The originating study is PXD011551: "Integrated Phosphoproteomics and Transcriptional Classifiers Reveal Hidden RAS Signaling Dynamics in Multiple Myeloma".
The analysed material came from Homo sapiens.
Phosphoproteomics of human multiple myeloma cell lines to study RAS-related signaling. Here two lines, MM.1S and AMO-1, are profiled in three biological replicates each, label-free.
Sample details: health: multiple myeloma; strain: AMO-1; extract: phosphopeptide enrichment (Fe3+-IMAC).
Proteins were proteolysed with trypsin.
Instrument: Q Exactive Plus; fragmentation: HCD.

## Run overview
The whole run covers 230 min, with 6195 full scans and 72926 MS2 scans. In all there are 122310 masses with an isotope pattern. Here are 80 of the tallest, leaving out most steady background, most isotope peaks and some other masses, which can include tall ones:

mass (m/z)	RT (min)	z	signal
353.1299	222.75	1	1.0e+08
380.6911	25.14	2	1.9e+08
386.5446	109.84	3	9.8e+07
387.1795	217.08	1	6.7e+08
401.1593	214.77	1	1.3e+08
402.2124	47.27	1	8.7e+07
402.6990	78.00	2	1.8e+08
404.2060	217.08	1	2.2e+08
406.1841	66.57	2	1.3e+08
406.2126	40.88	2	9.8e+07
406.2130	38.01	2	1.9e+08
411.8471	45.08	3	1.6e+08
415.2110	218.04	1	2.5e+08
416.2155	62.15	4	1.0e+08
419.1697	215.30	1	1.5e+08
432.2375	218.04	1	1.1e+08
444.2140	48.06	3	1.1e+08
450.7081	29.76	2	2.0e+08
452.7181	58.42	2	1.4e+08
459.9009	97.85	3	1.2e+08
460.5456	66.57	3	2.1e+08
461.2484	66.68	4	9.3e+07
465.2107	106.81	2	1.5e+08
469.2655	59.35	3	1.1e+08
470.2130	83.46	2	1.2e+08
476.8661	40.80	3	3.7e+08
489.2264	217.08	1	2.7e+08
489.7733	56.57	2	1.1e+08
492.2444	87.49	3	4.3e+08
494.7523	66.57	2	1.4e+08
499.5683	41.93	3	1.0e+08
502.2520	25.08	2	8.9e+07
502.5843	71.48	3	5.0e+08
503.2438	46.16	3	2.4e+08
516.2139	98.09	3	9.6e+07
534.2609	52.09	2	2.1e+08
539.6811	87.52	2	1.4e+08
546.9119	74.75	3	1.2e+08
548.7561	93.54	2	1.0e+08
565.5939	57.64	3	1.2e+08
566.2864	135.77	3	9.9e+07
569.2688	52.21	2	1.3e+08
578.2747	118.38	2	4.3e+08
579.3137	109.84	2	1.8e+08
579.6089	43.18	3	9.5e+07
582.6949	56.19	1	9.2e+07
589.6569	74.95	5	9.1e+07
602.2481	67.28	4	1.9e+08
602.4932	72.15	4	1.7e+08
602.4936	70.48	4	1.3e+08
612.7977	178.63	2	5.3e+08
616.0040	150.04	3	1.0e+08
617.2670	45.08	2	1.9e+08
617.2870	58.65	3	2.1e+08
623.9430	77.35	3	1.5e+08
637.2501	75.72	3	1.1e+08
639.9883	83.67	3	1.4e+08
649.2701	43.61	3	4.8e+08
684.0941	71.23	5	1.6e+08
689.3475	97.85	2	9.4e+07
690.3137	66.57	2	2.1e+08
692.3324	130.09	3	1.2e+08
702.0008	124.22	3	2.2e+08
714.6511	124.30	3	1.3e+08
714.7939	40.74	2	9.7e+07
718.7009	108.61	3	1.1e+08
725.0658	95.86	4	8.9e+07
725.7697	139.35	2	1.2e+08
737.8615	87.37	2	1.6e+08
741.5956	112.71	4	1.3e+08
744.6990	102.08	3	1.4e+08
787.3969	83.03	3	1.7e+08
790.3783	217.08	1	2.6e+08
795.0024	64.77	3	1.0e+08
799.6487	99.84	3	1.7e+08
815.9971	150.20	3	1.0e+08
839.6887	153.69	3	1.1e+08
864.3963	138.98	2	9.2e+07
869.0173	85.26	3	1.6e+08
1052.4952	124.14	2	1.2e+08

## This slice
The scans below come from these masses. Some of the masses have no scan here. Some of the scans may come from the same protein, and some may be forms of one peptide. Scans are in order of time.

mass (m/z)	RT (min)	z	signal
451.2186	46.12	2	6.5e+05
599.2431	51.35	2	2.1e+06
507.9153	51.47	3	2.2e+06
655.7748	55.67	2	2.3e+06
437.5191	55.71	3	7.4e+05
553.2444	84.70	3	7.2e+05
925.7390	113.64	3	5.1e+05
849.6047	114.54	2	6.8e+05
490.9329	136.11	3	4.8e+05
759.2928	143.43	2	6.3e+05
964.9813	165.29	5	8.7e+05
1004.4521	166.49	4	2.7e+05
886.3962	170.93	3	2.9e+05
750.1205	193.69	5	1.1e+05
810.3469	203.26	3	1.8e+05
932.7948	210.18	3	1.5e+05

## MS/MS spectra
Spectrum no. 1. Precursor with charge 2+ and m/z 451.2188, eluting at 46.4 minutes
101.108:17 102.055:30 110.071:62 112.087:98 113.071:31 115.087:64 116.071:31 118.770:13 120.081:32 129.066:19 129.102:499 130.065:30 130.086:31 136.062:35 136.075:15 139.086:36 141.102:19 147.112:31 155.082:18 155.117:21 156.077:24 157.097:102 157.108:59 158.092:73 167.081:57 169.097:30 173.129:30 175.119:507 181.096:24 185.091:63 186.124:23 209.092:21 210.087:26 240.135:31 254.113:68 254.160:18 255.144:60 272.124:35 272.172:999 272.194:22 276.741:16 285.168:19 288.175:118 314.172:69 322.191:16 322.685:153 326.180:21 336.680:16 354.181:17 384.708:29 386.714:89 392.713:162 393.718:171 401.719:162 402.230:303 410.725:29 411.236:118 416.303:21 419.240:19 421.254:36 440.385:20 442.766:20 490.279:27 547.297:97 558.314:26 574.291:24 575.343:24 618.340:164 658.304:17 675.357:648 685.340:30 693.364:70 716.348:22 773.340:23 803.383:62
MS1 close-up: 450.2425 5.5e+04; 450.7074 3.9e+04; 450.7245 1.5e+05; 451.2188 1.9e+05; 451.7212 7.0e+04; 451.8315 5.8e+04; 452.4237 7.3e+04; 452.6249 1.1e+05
Proposed peptides: {"KGAGS(+79.97)VFR": "confident"}
Labelled peaks: 175.119: y1, 322.191: y2, 421.254: y3, 773.340: y7, 186.124: b2, 157.108: y1-H2O, 158.092: y1-NH3, 490.279: y4-H3PO4, 547.297: y5-H3PO4, 618.340: y6-H3PO4, 675.357: y7-H3PO4, 169.097: b2-NH3, 240.135: b3-NH3, 101.108: a1, 402.230: precursor-H3PO4²⁺, 112.087: imm R-NH3, 120.081: imm F

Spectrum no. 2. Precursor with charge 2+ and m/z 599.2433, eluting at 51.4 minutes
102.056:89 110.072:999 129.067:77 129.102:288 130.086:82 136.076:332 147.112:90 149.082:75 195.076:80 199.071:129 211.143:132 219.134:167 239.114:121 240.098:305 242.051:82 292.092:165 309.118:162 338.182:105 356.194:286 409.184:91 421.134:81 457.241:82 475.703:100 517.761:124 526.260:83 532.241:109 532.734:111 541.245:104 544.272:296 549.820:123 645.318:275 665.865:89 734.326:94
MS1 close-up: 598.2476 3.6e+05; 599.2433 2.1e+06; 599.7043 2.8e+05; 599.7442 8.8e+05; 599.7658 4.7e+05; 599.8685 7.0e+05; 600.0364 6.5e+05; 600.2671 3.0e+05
Proposed peptides: {"QQS(+79.97)ETSTHSI": "probable"}
Labelled peaks: 219.134: y2, 356.194: y3, 457.241: y4, 544.272: y5, 645.318: y6, 338.182: y3-H2O, 526.260: y5-H2O, 239.114: b2-H2O, 240.098: b2-NH3, 102.056: imm E, 110.072: imm H

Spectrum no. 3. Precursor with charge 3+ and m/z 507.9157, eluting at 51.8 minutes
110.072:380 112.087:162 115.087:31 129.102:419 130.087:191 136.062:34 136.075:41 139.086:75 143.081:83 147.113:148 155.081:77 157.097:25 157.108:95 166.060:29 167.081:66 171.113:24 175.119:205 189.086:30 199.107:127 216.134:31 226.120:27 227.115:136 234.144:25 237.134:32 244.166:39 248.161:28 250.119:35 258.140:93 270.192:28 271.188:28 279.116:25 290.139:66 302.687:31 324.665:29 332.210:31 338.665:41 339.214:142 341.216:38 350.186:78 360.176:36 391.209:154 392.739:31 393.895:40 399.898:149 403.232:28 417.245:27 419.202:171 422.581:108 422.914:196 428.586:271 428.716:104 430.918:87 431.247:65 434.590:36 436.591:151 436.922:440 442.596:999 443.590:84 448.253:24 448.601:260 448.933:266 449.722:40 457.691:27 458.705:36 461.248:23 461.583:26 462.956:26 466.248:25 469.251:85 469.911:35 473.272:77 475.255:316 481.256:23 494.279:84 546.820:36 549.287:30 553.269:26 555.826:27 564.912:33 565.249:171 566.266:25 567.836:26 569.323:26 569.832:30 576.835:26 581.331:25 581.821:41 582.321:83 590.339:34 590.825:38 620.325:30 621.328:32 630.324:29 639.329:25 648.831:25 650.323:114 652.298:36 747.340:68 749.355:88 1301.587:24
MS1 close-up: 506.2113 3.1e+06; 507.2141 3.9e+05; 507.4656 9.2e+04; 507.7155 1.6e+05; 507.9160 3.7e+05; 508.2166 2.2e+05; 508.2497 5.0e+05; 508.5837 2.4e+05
Proposed peptides: no confident match

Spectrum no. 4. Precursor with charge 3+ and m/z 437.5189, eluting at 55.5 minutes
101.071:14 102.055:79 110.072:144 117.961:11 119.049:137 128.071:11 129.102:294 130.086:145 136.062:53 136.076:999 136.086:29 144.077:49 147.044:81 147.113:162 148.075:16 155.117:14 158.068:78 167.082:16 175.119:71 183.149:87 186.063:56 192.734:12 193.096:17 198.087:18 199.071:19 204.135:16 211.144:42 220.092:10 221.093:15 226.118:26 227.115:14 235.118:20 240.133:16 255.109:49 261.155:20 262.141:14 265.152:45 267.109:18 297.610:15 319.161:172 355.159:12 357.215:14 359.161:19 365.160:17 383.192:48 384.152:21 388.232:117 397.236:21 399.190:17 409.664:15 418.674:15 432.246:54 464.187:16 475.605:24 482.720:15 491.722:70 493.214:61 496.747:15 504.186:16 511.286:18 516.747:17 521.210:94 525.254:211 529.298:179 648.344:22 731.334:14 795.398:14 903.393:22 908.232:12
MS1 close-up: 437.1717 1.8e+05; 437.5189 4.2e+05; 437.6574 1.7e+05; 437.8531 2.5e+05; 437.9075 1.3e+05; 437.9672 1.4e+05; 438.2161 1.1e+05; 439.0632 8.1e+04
Proposed peptides: {"YGS(+79.97)QEHPIGDK": "confident"}
Labelled peaks: 147.113: y1, 262.141: y2, 319.161: y3, 432.246: y4, 529.298: y5, 265.152: y5²⁺, 795.398: y7, 221.093: b2, 129.102: y1-H2O, 130.086: y1-NH3, 511.286: y5-H2O, 648.344: y6-H2O, 496.747: y9-H3PO4²⁺, 525.254: y10-H3PO4²⁺, 193.096: a2, 183.149: int(PI-CO), 211.144: int(PI), 235.118: int(HP), 267.109: int(EH), 383.192: int(PIGD), 101.071: imm Q, 102.055: imm E, 110.072: imm H, 136.076: imm Y

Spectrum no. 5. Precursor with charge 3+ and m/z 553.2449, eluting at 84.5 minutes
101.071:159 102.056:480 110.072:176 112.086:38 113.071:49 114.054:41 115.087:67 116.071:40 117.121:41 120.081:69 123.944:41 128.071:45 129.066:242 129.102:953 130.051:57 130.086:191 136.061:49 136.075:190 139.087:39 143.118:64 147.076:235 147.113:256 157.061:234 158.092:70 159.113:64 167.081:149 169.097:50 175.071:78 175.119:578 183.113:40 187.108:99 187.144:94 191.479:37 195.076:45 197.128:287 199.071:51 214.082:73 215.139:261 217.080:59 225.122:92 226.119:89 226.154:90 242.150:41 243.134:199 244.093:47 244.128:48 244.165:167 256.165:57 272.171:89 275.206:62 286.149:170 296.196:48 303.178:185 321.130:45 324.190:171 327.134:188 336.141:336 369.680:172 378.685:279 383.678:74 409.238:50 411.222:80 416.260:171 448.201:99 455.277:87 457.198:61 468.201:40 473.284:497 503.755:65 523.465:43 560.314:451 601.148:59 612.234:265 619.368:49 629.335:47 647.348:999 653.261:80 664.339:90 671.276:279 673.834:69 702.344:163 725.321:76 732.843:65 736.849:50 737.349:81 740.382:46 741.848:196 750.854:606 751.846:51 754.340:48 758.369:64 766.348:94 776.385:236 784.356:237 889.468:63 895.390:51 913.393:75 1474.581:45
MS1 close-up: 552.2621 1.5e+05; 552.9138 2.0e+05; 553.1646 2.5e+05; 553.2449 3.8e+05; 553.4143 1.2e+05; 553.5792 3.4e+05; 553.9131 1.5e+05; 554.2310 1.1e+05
Proposed peptides: {"SS(+79.97)GGREDLESSGLQR": "likely", "S(+79.97)SGGREDLESSGLQR": "unlikely"}
Too few site-determining ions to place the modification firmly.
Labelled peaks (best match): 175.119: y1, 303.178: y2, 416.260: y3, 473.284: y4, 560.314: y5, 647.348: y6, 776.385: y7, 889.468: y8, 673.834: y12²⁺, 702.344: y13²⁺, 158.092: y1-NH3, 286.149: y2-NH3, 629.335: y6-H2O, 758.369: y7-H2O, 736.849: y14-H3PO4²⁺, 157.061: b2-H3PO4, 214.082: b3-H3PO4, 671.276: b7-H3PO4, 336.141: b7-H3PO4²⁺, 784.356: b8-H3PO4, 913.393: b9-H3PO4, 457.198: b9-H3PO4²⁺, 101.071: imm Q, 102.056: imm E, 112.086: imm R-NH3, 737.349: y14-H3PO4²⁺ M+1

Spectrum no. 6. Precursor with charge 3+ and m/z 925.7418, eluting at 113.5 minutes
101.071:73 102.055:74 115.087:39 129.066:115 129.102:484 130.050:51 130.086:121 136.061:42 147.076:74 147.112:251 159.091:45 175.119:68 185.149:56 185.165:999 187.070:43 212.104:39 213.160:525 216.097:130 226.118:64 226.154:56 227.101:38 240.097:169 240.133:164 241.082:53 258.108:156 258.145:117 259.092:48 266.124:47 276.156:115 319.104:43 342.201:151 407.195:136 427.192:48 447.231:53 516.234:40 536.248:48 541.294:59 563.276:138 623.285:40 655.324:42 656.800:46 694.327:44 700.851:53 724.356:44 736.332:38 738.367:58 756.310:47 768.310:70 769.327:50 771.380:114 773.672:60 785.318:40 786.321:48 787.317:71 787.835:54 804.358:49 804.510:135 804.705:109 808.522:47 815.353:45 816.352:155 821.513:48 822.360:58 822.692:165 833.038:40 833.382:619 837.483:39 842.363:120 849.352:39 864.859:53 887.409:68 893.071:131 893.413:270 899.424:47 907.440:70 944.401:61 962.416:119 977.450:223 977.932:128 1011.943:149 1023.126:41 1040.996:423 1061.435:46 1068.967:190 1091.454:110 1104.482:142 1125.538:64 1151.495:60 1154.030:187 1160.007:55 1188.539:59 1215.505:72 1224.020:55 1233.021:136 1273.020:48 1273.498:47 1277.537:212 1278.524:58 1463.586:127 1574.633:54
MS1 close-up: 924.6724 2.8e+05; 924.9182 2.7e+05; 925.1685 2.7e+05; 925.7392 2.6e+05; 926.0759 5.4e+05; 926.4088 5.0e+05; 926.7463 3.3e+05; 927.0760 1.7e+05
Proposed peptides: {"LVEQANS(+79.97)PKHQWGEEEPNSQMEK": "confident"}
Labelled peaks: 147.112: y1, 276.156: y2, 407.195: y3, 736.332: y6, 833.382: y7, 962.416: y8, 1091.454: y9, 1277.537: y11, 1463.586: y12, 864.859: y14²⁺, 977.450: y16²⁺, 213.160: b2, 342.201: b3, 541.294: b5, 656.800: b11²⁺, 129.102: y1-H2O, 130.086: y1-NH3, 258.145: y2-H2O, 816.352: y7-NH3, 944.401: y8-H2O, 1574.633: y13-NH3, 787.835: y13-NH3²⁺, 1104.482: y19-H3PO4²⁺, 1233.021: y21-H3PO4²⁺, 1273.020: y21-H2O²⁺, 1273.498: y21-NH3²⁺, 724.356: b7-H3PO4, 700.851: b12-H3PO4²⁺, 1011.943: b17-NH3²⁺, 1068.967: b18-NH3²⁺, 185.165: a2, 893.071: precursor-H3PO4³⁺, 187.070: int(GE), 212.104: int(PN), 216.097: int(SQ), 226.154: int(PK), 227.101: int(EP), 240.097: int(EQ-H2O), 241.082: int(EE-H2O), 258.108: int(EQ), 259.092: int(EE), 266.124: int(HQ), 427.192: int(PNSQ), 101.071: imm Q, 102.055: imm E, 159.091: imm W, 893.413: precursor-H3PO4³⁺ M+1

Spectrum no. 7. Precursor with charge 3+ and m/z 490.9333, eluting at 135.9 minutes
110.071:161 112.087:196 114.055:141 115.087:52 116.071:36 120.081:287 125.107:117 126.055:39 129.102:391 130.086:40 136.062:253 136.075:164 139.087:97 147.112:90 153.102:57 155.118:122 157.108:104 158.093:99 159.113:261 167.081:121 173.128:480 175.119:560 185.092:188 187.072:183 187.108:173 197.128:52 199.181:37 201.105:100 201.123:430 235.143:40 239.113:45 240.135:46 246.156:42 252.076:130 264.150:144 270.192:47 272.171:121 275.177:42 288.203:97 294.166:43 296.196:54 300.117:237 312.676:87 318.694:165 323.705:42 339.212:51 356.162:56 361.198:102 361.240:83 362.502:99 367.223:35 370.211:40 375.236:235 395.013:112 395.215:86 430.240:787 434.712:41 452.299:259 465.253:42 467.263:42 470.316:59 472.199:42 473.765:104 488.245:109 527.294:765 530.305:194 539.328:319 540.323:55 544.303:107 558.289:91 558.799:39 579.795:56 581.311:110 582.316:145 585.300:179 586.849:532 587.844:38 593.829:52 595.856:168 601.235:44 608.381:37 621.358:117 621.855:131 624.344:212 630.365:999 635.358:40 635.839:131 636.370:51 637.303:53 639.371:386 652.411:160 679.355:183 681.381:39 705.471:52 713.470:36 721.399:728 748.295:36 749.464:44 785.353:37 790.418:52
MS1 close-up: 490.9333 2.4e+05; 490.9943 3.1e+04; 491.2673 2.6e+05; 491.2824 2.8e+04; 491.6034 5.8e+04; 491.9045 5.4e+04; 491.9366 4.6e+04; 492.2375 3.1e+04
Proposed peptides: {"LSLLRS(+79.97)PPPPSAR": "confident"}
Labelled peaks: 175.119: y1, 246.156: y2, 430.240: y4, 527.294: y5, 264.150: y5²⁺, 624.344: y6, 312.676: y6²⁺, 721.399: y7, 635.839: y11²⁺, 679.355: y12²⁺, 201.123: b2, 157.108: y1-H2O, 158.093: y1-NH3, 790.418: y8-H3PO4, 473.765: y9-H3PO4²⁺, 530.305: y10-H3PO4²⁺, 586.849: y11-H3PO4²⁺, 630.365: y12-H3PO4²⁺, 296.196: b3-H2O, 652.411: b6-H3PO4, 749.464: b7-H3PO4, 375.236: b7-H3PO4²⁺, 173.128: a2, 167.081: int(PS-H2O), 185.092: int(PS), 270.192: int(LR), 112.087: imm R-NH3

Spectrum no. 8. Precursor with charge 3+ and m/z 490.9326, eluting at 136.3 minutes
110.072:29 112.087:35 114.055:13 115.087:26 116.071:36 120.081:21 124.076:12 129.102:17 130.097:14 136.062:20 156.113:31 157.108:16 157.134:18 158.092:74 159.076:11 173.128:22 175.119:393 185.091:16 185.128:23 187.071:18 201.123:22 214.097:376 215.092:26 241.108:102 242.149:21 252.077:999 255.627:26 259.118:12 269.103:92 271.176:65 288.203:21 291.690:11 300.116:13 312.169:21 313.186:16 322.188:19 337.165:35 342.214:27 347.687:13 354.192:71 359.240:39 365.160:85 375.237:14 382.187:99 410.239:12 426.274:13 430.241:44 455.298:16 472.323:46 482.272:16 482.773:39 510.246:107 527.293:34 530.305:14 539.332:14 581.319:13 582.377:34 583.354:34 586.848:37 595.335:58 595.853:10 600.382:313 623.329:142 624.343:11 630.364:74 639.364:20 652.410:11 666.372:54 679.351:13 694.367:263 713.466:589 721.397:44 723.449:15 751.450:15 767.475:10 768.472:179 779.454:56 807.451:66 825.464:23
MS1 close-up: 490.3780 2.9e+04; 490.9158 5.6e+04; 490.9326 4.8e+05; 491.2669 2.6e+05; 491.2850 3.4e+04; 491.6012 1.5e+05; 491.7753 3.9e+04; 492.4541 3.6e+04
Same precursor as scan 7 and at about the same time. Shared peaks include that scan's b2, y1, y4, y5, y6, y7 and y12²⁺.
Proposed peptides: {"LSLLRS(+79.97)PPPPSAR": "probable"}
Labelled peaks: 175.119: y1, 430.241: y4, 527.293: y5, 624.343: y6, 721.397: y7, 679.351: y12²⁺, 201.123: b2, 157.108: y1-H2O, 158.092: y1-NH3, 530.305: y10-H3PO4²⁺, 586.848: y11-H3PO4²⁺, 630.364: y12-H3PO4²⁺, 652.410: b6-H3PO4, 375.237: b7-H3PO4²⁺, 173.128: a2, 112.087: imm R-NH3

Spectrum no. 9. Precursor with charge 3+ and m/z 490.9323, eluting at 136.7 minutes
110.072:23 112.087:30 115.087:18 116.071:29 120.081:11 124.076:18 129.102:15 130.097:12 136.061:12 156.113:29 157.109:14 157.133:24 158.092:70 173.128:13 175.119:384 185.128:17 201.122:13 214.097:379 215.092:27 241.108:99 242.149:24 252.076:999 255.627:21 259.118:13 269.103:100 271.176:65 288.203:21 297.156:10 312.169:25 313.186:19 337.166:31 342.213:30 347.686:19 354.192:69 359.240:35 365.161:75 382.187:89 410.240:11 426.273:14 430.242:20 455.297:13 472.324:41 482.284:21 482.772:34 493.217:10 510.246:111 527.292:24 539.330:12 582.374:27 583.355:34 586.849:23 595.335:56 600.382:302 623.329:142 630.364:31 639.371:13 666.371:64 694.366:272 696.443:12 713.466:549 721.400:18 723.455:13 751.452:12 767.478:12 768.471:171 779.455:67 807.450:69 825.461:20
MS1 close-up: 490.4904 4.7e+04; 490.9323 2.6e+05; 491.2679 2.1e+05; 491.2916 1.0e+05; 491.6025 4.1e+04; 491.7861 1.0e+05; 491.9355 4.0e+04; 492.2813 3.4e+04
The same precursor as scan 8 and at about the same time. The peaks in common include that scan's b2, y1, y4, y5 and y7.
Proposed peptides: {"LSLLRS(+79.97)PPPPSAR": "probable"}
Labelled peaks: 175.119: y1, 430.242: y4, 527.292: y5, 721.400: y7, 201.122: b2, 157.109: y1-H2O, 158.092: y1-NH3, 586.849: y11-H3PO4²⁺, 630.364: y12-H3PO4²⁺, 173.128: a2, 112.087: imm R-NH3

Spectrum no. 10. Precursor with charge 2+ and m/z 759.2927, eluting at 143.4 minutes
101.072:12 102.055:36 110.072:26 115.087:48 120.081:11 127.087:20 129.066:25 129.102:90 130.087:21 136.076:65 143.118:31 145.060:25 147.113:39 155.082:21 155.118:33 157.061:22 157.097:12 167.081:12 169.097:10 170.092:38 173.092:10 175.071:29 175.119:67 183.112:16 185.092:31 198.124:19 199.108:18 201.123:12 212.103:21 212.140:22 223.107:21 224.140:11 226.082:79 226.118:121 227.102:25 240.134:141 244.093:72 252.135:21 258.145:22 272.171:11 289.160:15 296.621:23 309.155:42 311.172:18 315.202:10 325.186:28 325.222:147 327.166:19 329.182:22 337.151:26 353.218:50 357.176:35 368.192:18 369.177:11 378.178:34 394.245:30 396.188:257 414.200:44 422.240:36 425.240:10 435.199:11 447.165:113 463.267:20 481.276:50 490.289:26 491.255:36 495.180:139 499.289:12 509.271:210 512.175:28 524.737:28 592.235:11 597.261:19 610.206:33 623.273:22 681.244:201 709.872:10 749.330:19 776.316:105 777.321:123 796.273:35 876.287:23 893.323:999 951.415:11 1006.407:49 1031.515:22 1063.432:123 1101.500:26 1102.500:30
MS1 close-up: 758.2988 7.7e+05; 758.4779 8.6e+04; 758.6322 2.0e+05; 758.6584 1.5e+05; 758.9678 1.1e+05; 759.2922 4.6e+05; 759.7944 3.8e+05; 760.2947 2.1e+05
Proposed peptides: {"SSS(+79.97)LGIPDADC(+57.02)C(+57.02)R": "probable"}
Labelled peaks: 175.119: y1, 495.180: y3, 610.206: y4, 681.244: y5, 796.273: y6, 893.323: y7, 447.165: y7²⁺, 1006.407: y8, 1063.432: y9, 175.071: b2, 512.175: b5, 623.273: y11-H3PO4²⁺, 157.061: b2-H2O, 244.093: b3-H3PO4, 357.176: b4-H3PO4, 414.200: b5-H3PO4

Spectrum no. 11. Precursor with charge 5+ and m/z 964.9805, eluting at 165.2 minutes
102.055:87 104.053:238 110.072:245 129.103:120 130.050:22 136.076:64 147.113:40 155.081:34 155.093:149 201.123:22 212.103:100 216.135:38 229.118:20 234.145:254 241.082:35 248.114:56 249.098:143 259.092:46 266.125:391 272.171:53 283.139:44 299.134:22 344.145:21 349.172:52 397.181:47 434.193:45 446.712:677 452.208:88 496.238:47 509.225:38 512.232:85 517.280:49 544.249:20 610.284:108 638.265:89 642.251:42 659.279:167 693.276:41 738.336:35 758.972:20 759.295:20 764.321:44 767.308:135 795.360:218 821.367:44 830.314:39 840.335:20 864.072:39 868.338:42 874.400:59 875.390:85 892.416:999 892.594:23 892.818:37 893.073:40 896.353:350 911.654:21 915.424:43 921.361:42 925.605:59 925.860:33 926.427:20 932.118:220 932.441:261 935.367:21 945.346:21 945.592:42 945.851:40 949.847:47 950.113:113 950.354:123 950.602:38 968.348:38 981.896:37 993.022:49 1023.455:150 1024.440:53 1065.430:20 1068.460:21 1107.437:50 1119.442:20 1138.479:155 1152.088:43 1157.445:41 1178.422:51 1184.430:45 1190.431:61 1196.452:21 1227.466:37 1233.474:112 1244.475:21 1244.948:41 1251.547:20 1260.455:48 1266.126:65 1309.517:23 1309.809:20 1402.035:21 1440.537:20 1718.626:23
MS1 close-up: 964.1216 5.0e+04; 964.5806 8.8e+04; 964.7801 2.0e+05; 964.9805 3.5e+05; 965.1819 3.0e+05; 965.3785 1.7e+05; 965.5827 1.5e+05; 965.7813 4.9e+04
Proposed peptides: {"HQWGEEEPNSQMEKDHNS(+79.97)EDEDEDKYADDIDMPGQNFDSK isolated at M+2": "possible", "HQWGEEEPNS(+79.97)QMEKDHNSEDEDEDKYADDIDMPGQNFDSK isolated at M+2": "possible", "HQWGEEEPNSQMEKDHN(+0.98)S(+79.97)EDEDEDKYADDIDMPGQNFDSK isolated at M+1": "unlikely"}
Labelled peaks (best match): 147.113: y1, 234.145: y2, 349.172: y3, 496.238: y4, 610.284: y5, 738.336: y6, 795.360: y7, 892.416: y8, 446.712: y8²⁺, 1023.455: y9, 512.232: y9²⁺, 1138.479: y10, 1251.547: y11, 266.125: b2, 452.208: b3, 509.225: b4, 638.265: b5, 767.308: b6, 896.353: b7, 1107.437: b9, 981.896: b16²⁺, 1244.475: b20²⁺, 1266.126: b31³⁺, 1309.809: b32³⁺, 129.103: y1-H2O, 216.135: y2-H2O, 874.400: y8-H2O, 875.390: y8-NH3, 248.114: b2-H2O, 249.098: b2-NH3, 434.193: b3-H2O, 1178.422: b19-NH3²⁺, 1718.626: b28-NH3²⁺, 155.081: int(PG), 201.123: int(DI-CO), 212.103: int(PN), 229.118: int(DI), 241.082: int(EE-H2O), 259.092: int(EE), 283.139: int(PGQ), 299.134: int(PNS), 344.145: int(DDI), 397.181: int(PGQN), 544.249: int(PGQNF), 659.279: int(PGQNFD), 102.055: imm E, 104.053: imm M, 110.072: imm H, 136.076: imm Y

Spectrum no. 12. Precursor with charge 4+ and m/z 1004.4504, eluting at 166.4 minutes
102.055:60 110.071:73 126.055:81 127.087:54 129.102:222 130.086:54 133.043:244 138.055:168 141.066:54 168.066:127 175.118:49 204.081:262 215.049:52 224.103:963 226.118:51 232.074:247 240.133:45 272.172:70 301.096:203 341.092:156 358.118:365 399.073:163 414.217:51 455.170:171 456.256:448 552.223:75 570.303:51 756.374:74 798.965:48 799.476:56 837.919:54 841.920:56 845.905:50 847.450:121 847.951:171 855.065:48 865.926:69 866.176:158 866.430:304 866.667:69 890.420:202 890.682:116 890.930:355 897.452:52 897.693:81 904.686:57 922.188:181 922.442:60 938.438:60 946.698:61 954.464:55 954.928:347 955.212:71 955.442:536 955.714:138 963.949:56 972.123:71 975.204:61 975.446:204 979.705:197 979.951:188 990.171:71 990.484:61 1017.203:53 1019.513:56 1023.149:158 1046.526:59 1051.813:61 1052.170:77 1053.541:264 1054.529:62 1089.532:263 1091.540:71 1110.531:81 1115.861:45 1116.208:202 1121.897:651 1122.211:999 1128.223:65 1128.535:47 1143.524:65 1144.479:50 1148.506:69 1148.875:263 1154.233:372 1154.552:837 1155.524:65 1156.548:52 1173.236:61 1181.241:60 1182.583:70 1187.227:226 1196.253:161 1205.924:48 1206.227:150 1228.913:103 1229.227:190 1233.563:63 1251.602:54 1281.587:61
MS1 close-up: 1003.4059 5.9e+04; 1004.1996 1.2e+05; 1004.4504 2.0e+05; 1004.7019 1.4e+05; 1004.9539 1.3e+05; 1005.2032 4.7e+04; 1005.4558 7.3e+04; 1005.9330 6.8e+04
Proposed peptides: {"C(+57.02)AS(+79.97)GPPPNSPRPGPPPSTSSPHLTAHS(+79.97)EPSLWNPPSR isolated at M+1": "possible", "C(+57.02)AS(+79.97)GPPPNSPRPGPPPSTSS(+79.97)PHLTAHSEPSLWNPPSR isolated at M+1": "unlikely", "C(+57.02)AS(+79.97)GPPPNSPRPGPPPSTSSPHLT(+79.97)AHSEPSLWNPPSR isolated at M+1": "unlikely", "C(+57.02)AS(+79.97)GPPPNS(+79.97)PRPGPPPSTSSPHLTAHSEPSLWNPPSR isolated at M+1": "unlikely"}
Too few site-determining ions to place the modification firmly.
Labelled peaks (best match): 175.118: y1, 456.256: y4, 570.303: y5, 756.374: y6, 1053.541: y9, 1182.583: y10, 954.928: y16²⁺, 1281.587: y23²⁺, 938.438: y26³⁺, 990.484: y27³⁺, 1122.211: y31³⁺, 1154.552: y32³⁺, 1205.924: y34³⁺, 904.686: y34⁴⁺, 232.074: b2, 399.073: b3, 1251.602: y11-H3PO4, 954.464: y17-H3PO4²⁺, 301.096: b3-H3PO4, 358.118: b4-H3PO4, 455.170: b5-H3PO4, 552.223: b6-H3PO4, 133.043: a1, 204.081: a2, 979.705: precursor-H3PO4⁴⁺, 102.055: imm E, 110.071: imm H, 979.951: precursor-H3PO4⁴⁺ M+1

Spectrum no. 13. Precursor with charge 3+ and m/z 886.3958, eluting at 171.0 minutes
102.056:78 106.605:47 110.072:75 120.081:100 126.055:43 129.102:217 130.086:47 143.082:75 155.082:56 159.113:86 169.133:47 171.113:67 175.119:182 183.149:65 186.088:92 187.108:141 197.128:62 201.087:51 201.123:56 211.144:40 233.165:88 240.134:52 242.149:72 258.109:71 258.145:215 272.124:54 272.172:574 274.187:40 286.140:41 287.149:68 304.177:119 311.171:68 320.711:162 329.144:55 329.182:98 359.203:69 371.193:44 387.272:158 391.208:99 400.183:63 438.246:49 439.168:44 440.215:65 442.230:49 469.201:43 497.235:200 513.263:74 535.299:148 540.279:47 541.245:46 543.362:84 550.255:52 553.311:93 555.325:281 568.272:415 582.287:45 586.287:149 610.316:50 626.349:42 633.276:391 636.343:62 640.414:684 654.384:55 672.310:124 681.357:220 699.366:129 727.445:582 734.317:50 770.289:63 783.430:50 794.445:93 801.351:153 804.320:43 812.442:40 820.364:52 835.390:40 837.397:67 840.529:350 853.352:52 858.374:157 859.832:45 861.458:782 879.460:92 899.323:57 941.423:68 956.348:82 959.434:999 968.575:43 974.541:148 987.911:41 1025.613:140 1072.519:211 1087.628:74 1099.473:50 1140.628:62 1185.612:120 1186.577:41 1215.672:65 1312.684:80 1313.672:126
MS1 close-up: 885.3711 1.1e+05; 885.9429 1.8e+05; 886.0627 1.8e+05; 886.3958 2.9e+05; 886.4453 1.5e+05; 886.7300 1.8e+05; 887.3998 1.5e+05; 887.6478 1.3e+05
Proposed peptides: {"FRSPS(+79.97)DEGPGSM(+15.99)GDDGQLSPGVLVR isolated at M+1": "possible", "FRS(+79.97)PSDEGPGSM(+15.99)GDDGQLSPGVLVR isolated at M+1": "possible"}
Too few site-determining ions to place the modification firmly.
Labelled peaks (best match): 175.119: y1, 274.187: y2, 387.272: y3, 543.362: y5, 640.414: y6, 320.711: y6²⁺, 727.445: y7, 840.529: y8, 1025.613: y10, 1140.628: y11, 1312.684: y13, 304.177: b2, 391.208: b3, 770.289: b6, 899.323: b7, 956.348: b8, 287.149: b2-NH3, 672.310: b6-H3PO4, 801.351: b7-H3PO4, 858.374: b8-H3PO4, 1099.473: b11-H3PO4, 859.832: b17-H3PO4²⁺, 311.171: int(QLS-H2O), 329.182: int(QLS), 102.056: imm E, 120.081: imm F

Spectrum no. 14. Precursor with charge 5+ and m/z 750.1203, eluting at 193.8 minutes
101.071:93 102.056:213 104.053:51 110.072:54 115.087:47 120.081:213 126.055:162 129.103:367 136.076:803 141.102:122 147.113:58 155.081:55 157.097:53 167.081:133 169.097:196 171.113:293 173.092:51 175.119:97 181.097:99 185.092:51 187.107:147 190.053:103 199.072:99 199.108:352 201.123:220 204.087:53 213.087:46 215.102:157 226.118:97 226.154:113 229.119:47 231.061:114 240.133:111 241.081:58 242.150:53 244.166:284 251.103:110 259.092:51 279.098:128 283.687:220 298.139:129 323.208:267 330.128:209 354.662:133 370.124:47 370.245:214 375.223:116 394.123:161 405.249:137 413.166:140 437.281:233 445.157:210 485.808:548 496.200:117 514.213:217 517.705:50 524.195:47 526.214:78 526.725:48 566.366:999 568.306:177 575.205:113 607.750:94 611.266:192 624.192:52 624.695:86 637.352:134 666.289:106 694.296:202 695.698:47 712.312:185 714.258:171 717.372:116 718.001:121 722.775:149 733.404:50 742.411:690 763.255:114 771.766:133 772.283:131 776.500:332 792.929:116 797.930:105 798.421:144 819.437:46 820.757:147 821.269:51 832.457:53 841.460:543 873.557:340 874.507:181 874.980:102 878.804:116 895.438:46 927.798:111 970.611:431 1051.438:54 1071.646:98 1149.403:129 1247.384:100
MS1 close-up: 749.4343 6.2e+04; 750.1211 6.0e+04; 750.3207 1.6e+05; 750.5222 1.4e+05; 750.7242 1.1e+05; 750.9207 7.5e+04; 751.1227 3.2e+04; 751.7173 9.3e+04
Proposed peptides: {"KQLS(+79.97)ES(+79.97)S(+79.97)DDDYDDVDIPTPAEDTPPPLPPKPK": "probable"}
Labelled peaks: 147.113: y1, 244.166: y2, 566.366: y5, 283.687: y5²⁺, 776.500: y7, 873.557: y8, 437.281: y8²⁺, 970.611: y9, 485.808: y9²⁺, 1071.646: y10, 742.411: y14²⁺, 792.929: y15²⁺, 841.460: y16²⁺, 637.352: y18³⁺, 370.245: b3, 666.289: b5, 129.103: y1-H2O, 226.154: y2-H2O, 733.404: y14-H2O²⁺, 832.457: y16-H2O²⁺, 240.133: b2-NH3, 120.081: b2-H2O²⁺, 568.306: b5-H3PO4, 1247.384: b10-H3PO4, 624.192: b10-H3PO4²⁺, 820.757: b13-H3PO4²⁺, 927.798: b15-H3PO4²⁺, 141.102: int(PA-CO), 169.097: int(PA), 171.113: int(PT-CO), 181.097: int(PT-H2O), 187.107: int(DV-CO), 199.108: int(PT), 201.123: int(DI-CO), 215.102: int(DV), 229.119: int(DI), 231.061: int(DD), 242.150: int(QL), 251.103: int(DY-CO), 279.098: int(DY), 298.139: int(PAE), 323.208: int(PPK), 330.128: int(DDV), 394.123: int(DDY), 405.249: int(PPPL), 413.166: int(PAED), 445.157: int(DDVD), 514.213: int(PAEDT), 611.266: int(PTPAED), 101.071: imm Q, 102.056: imm E, 136.076: imm Y

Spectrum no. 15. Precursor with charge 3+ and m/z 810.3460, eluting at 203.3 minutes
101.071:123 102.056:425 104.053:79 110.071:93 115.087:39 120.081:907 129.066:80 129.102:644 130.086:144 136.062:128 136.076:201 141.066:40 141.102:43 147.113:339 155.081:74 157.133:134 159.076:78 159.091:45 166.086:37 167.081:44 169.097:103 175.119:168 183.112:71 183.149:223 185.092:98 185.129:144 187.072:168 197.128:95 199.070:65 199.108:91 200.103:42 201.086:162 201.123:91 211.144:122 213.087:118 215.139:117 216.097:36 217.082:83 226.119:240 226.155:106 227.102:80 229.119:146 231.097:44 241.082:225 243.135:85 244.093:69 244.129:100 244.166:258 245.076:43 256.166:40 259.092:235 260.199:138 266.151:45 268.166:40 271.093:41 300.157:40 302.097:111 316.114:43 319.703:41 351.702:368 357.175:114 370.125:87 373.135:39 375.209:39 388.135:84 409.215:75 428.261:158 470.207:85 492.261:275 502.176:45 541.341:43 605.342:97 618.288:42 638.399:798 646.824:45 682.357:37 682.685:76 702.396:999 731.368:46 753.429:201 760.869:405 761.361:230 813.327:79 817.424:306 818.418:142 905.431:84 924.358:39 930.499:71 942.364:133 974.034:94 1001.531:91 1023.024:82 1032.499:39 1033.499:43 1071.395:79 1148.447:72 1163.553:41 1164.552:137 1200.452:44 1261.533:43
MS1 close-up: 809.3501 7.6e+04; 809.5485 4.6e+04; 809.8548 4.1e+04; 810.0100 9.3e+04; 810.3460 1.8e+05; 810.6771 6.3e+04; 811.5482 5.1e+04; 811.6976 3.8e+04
Proposed peptides: {"GEDAEES(+79.97)LEEEEALDPLGIM(+15.99)R isolated at M+1": "confident"}
Labelled peaks: 175.119: y1, 492.261: y4, 605.342: y5, 702.396: y6, 351.702: y6²⁺, 817.424: y7, 409.215: y7²⁺, 930.499: y8, 1001.531: y9, 187.072: b2, 302.097: b3, 373.135: b4, 502.176: b5, 428.261: y4-CH4SO, 541.341: y5-CH4SO, 638.399: y6-CH4SO, 319.703: y6-CH4SO²⁺, 753.429: y7-CH4SO, 813.327: b8-H3PO4, 942.364: b9-H3PO4, 1071.395: b10-H3PO4, 1200.452: b11-H3PO4, 159.076: a2, 268.166: int(PLG), 300.157: int(ALD), 316.114: int(EDA), 370.125: int(EEE-H2O), 388.135: int(EEE), 102.056: imm E, 104.053: imm M

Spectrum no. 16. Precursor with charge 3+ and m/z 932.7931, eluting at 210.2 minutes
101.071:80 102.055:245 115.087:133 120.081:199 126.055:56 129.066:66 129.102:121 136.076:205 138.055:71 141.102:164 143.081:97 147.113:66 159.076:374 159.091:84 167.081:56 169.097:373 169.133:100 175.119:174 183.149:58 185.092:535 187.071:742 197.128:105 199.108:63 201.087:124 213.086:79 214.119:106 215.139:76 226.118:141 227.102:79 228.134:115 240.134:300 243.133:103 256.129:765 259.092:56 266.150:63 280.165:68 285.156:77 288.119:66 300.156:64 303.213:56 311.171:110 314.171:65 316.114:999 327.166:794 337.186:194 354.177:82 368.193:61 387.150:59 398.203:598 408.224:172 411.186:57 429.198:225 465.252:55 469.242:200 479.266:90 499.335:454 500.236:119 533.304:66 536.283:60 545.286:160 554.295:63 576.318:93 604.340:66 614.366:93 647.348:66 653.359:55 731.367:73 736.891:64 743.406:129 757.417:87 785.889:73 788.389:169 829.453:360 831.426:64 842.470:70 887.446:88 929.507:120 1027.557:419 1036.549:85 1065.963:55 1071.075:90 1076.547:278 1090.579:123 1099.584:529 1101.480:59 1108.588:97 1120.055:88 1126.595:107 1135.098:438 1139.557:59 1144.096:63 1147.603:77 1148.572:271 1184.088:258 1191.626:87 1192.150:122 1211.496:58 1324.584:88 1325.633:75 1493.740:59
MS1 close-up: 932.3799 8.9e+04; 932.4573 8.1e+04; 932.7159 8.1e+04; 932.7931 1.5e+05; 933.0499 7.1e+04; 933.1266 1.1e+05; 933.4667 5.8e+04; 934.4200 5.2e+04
Proposed peptides: {"DAELAGSPELLEFLGTRS(+79.97)PGAAGLTSR isolated at M+1": "probable", "DAELAGSPELLEFLGT(+79.97)RSPGAAGLTSR isolated at M+1": "unlikely"}
Too few site-determining ions to place the modification firmly.
Labelled peaks (best match): 175.119: y1, 533.304: y5, 604.340: y6, 829.453: y9, 785.889: y15²⁺, 1076.547: y20²⁺, 1120.055: y21²⁺, 1148.572: y22²⁺, 1184.088: y23²⁺, 187.071: b2, 316.114: b3, 429.198: b4, 500.236: b5, 1027.557: y20-H3PO4²⁺, 1071.075: y21-H3PO4²⁺, 1099.584: y22-H3PO4²⁺, 1139.557: y22-H2O²⁺, 1135.098: y23-H3PO4²⁺, 411.186: b4-H2O, 159.076: a2, 288.119: a3, 226.118: int(PGA), 314.171: int(AEL), 354.177: int(PGAAG), 102.055: imm E, 120.081: imm F

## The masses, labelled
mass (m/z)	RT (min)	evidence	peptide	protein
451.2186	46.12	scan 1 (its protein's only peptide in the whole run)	KGAGS(+79.97)VFR	RPL8 (rests on one peptide)
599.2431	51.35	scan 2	QQS(+79.97)ETSTHSI	RASA3
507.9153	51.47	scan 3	unassigned	-
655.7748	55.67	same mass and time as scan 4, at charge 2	YGS(+79.97)QEHPIGDK	RASA3
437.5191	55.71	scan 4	YGS(+79.97)QEHPIGDK	RASA3
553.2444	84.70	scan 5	SS(+79.97)GGREDLESSGLQR (site uncertain)	JPT1
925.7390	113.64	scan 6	LVEQANS(+79.97)PKHQWGEEEPNSQMEK	SLU7
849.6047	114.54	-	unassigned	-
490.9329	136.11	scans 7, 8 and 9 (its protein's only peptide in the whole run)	LSLLRS(+79.97)PPPPSAR	KCNA3 (rests on one peptide)
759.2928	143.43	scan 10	SSS(+79.97)LGIPDADC(+57.02)C(+57.02)R	MAP4K1
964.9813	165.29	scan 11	HQWGEEEPNSQMEKDHNS(+79.97)EDEDEDKYADDIDMPGQNFDSK isolated at M+2 (modification uncertain)	SLU7
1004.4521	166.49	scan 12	C(+57.02)AS(+79.97)GPPPNSPRPGPPPSTSSPHLTAHS(+79.97)EPSLWNPPSR isolated at M+1 (only a guess)	MAP4K1, if the peptide is right
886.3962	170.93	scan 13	FRSPS(+79.97)DEGPGSM(+15.99)GDDGQLSPGVLVR isolated at M+1 (site uncertain)	MAP4K1
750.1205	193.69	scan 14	KQLS(+79.97)ES(+79.97)S(+79.97)DDDYDDVDIPTPAEDTPPPLPPKPK	MAP4K1
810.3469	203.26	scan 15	GEDAEES(+79.97)LEEEEALDPLGIM(+15.99)R isolated at M+1	HS1BP3
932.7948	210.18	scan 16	DAELAGSPELLEFLGTRS(+79.97)PGAAGLTSR isolated at M+1 (site uncertain)	HS1BP3

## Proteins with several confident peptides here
- Scans 2 and 4: 2 peptides of Ras GTPase-activating protein 3 (RASA3, Q14644). These scans cover residues 807-817 and 825-834 of its 834 residues.
- Scans 6 and 11: 2 peptides of Pre-mRNA-splicing factor SLU7 (SLU7, O95391). These scans cover residues 209-257 of its 586 residues.
- Scans 10, 13 and 14: 3 peptides of Mitogen-activated protein kinase kinase kinase kinase 1 (MAP4K1, Q92918). These scans cover residues 324-336 and 371-427 of its 833 residues. Scan 12 may belong here too.
- Scans 15 and 16: 2 peptides of HCLS1-binding protein 3 (HS1BP3, Q53T59). These scans cover residues 122-148 and 188-208 of its 392 residues.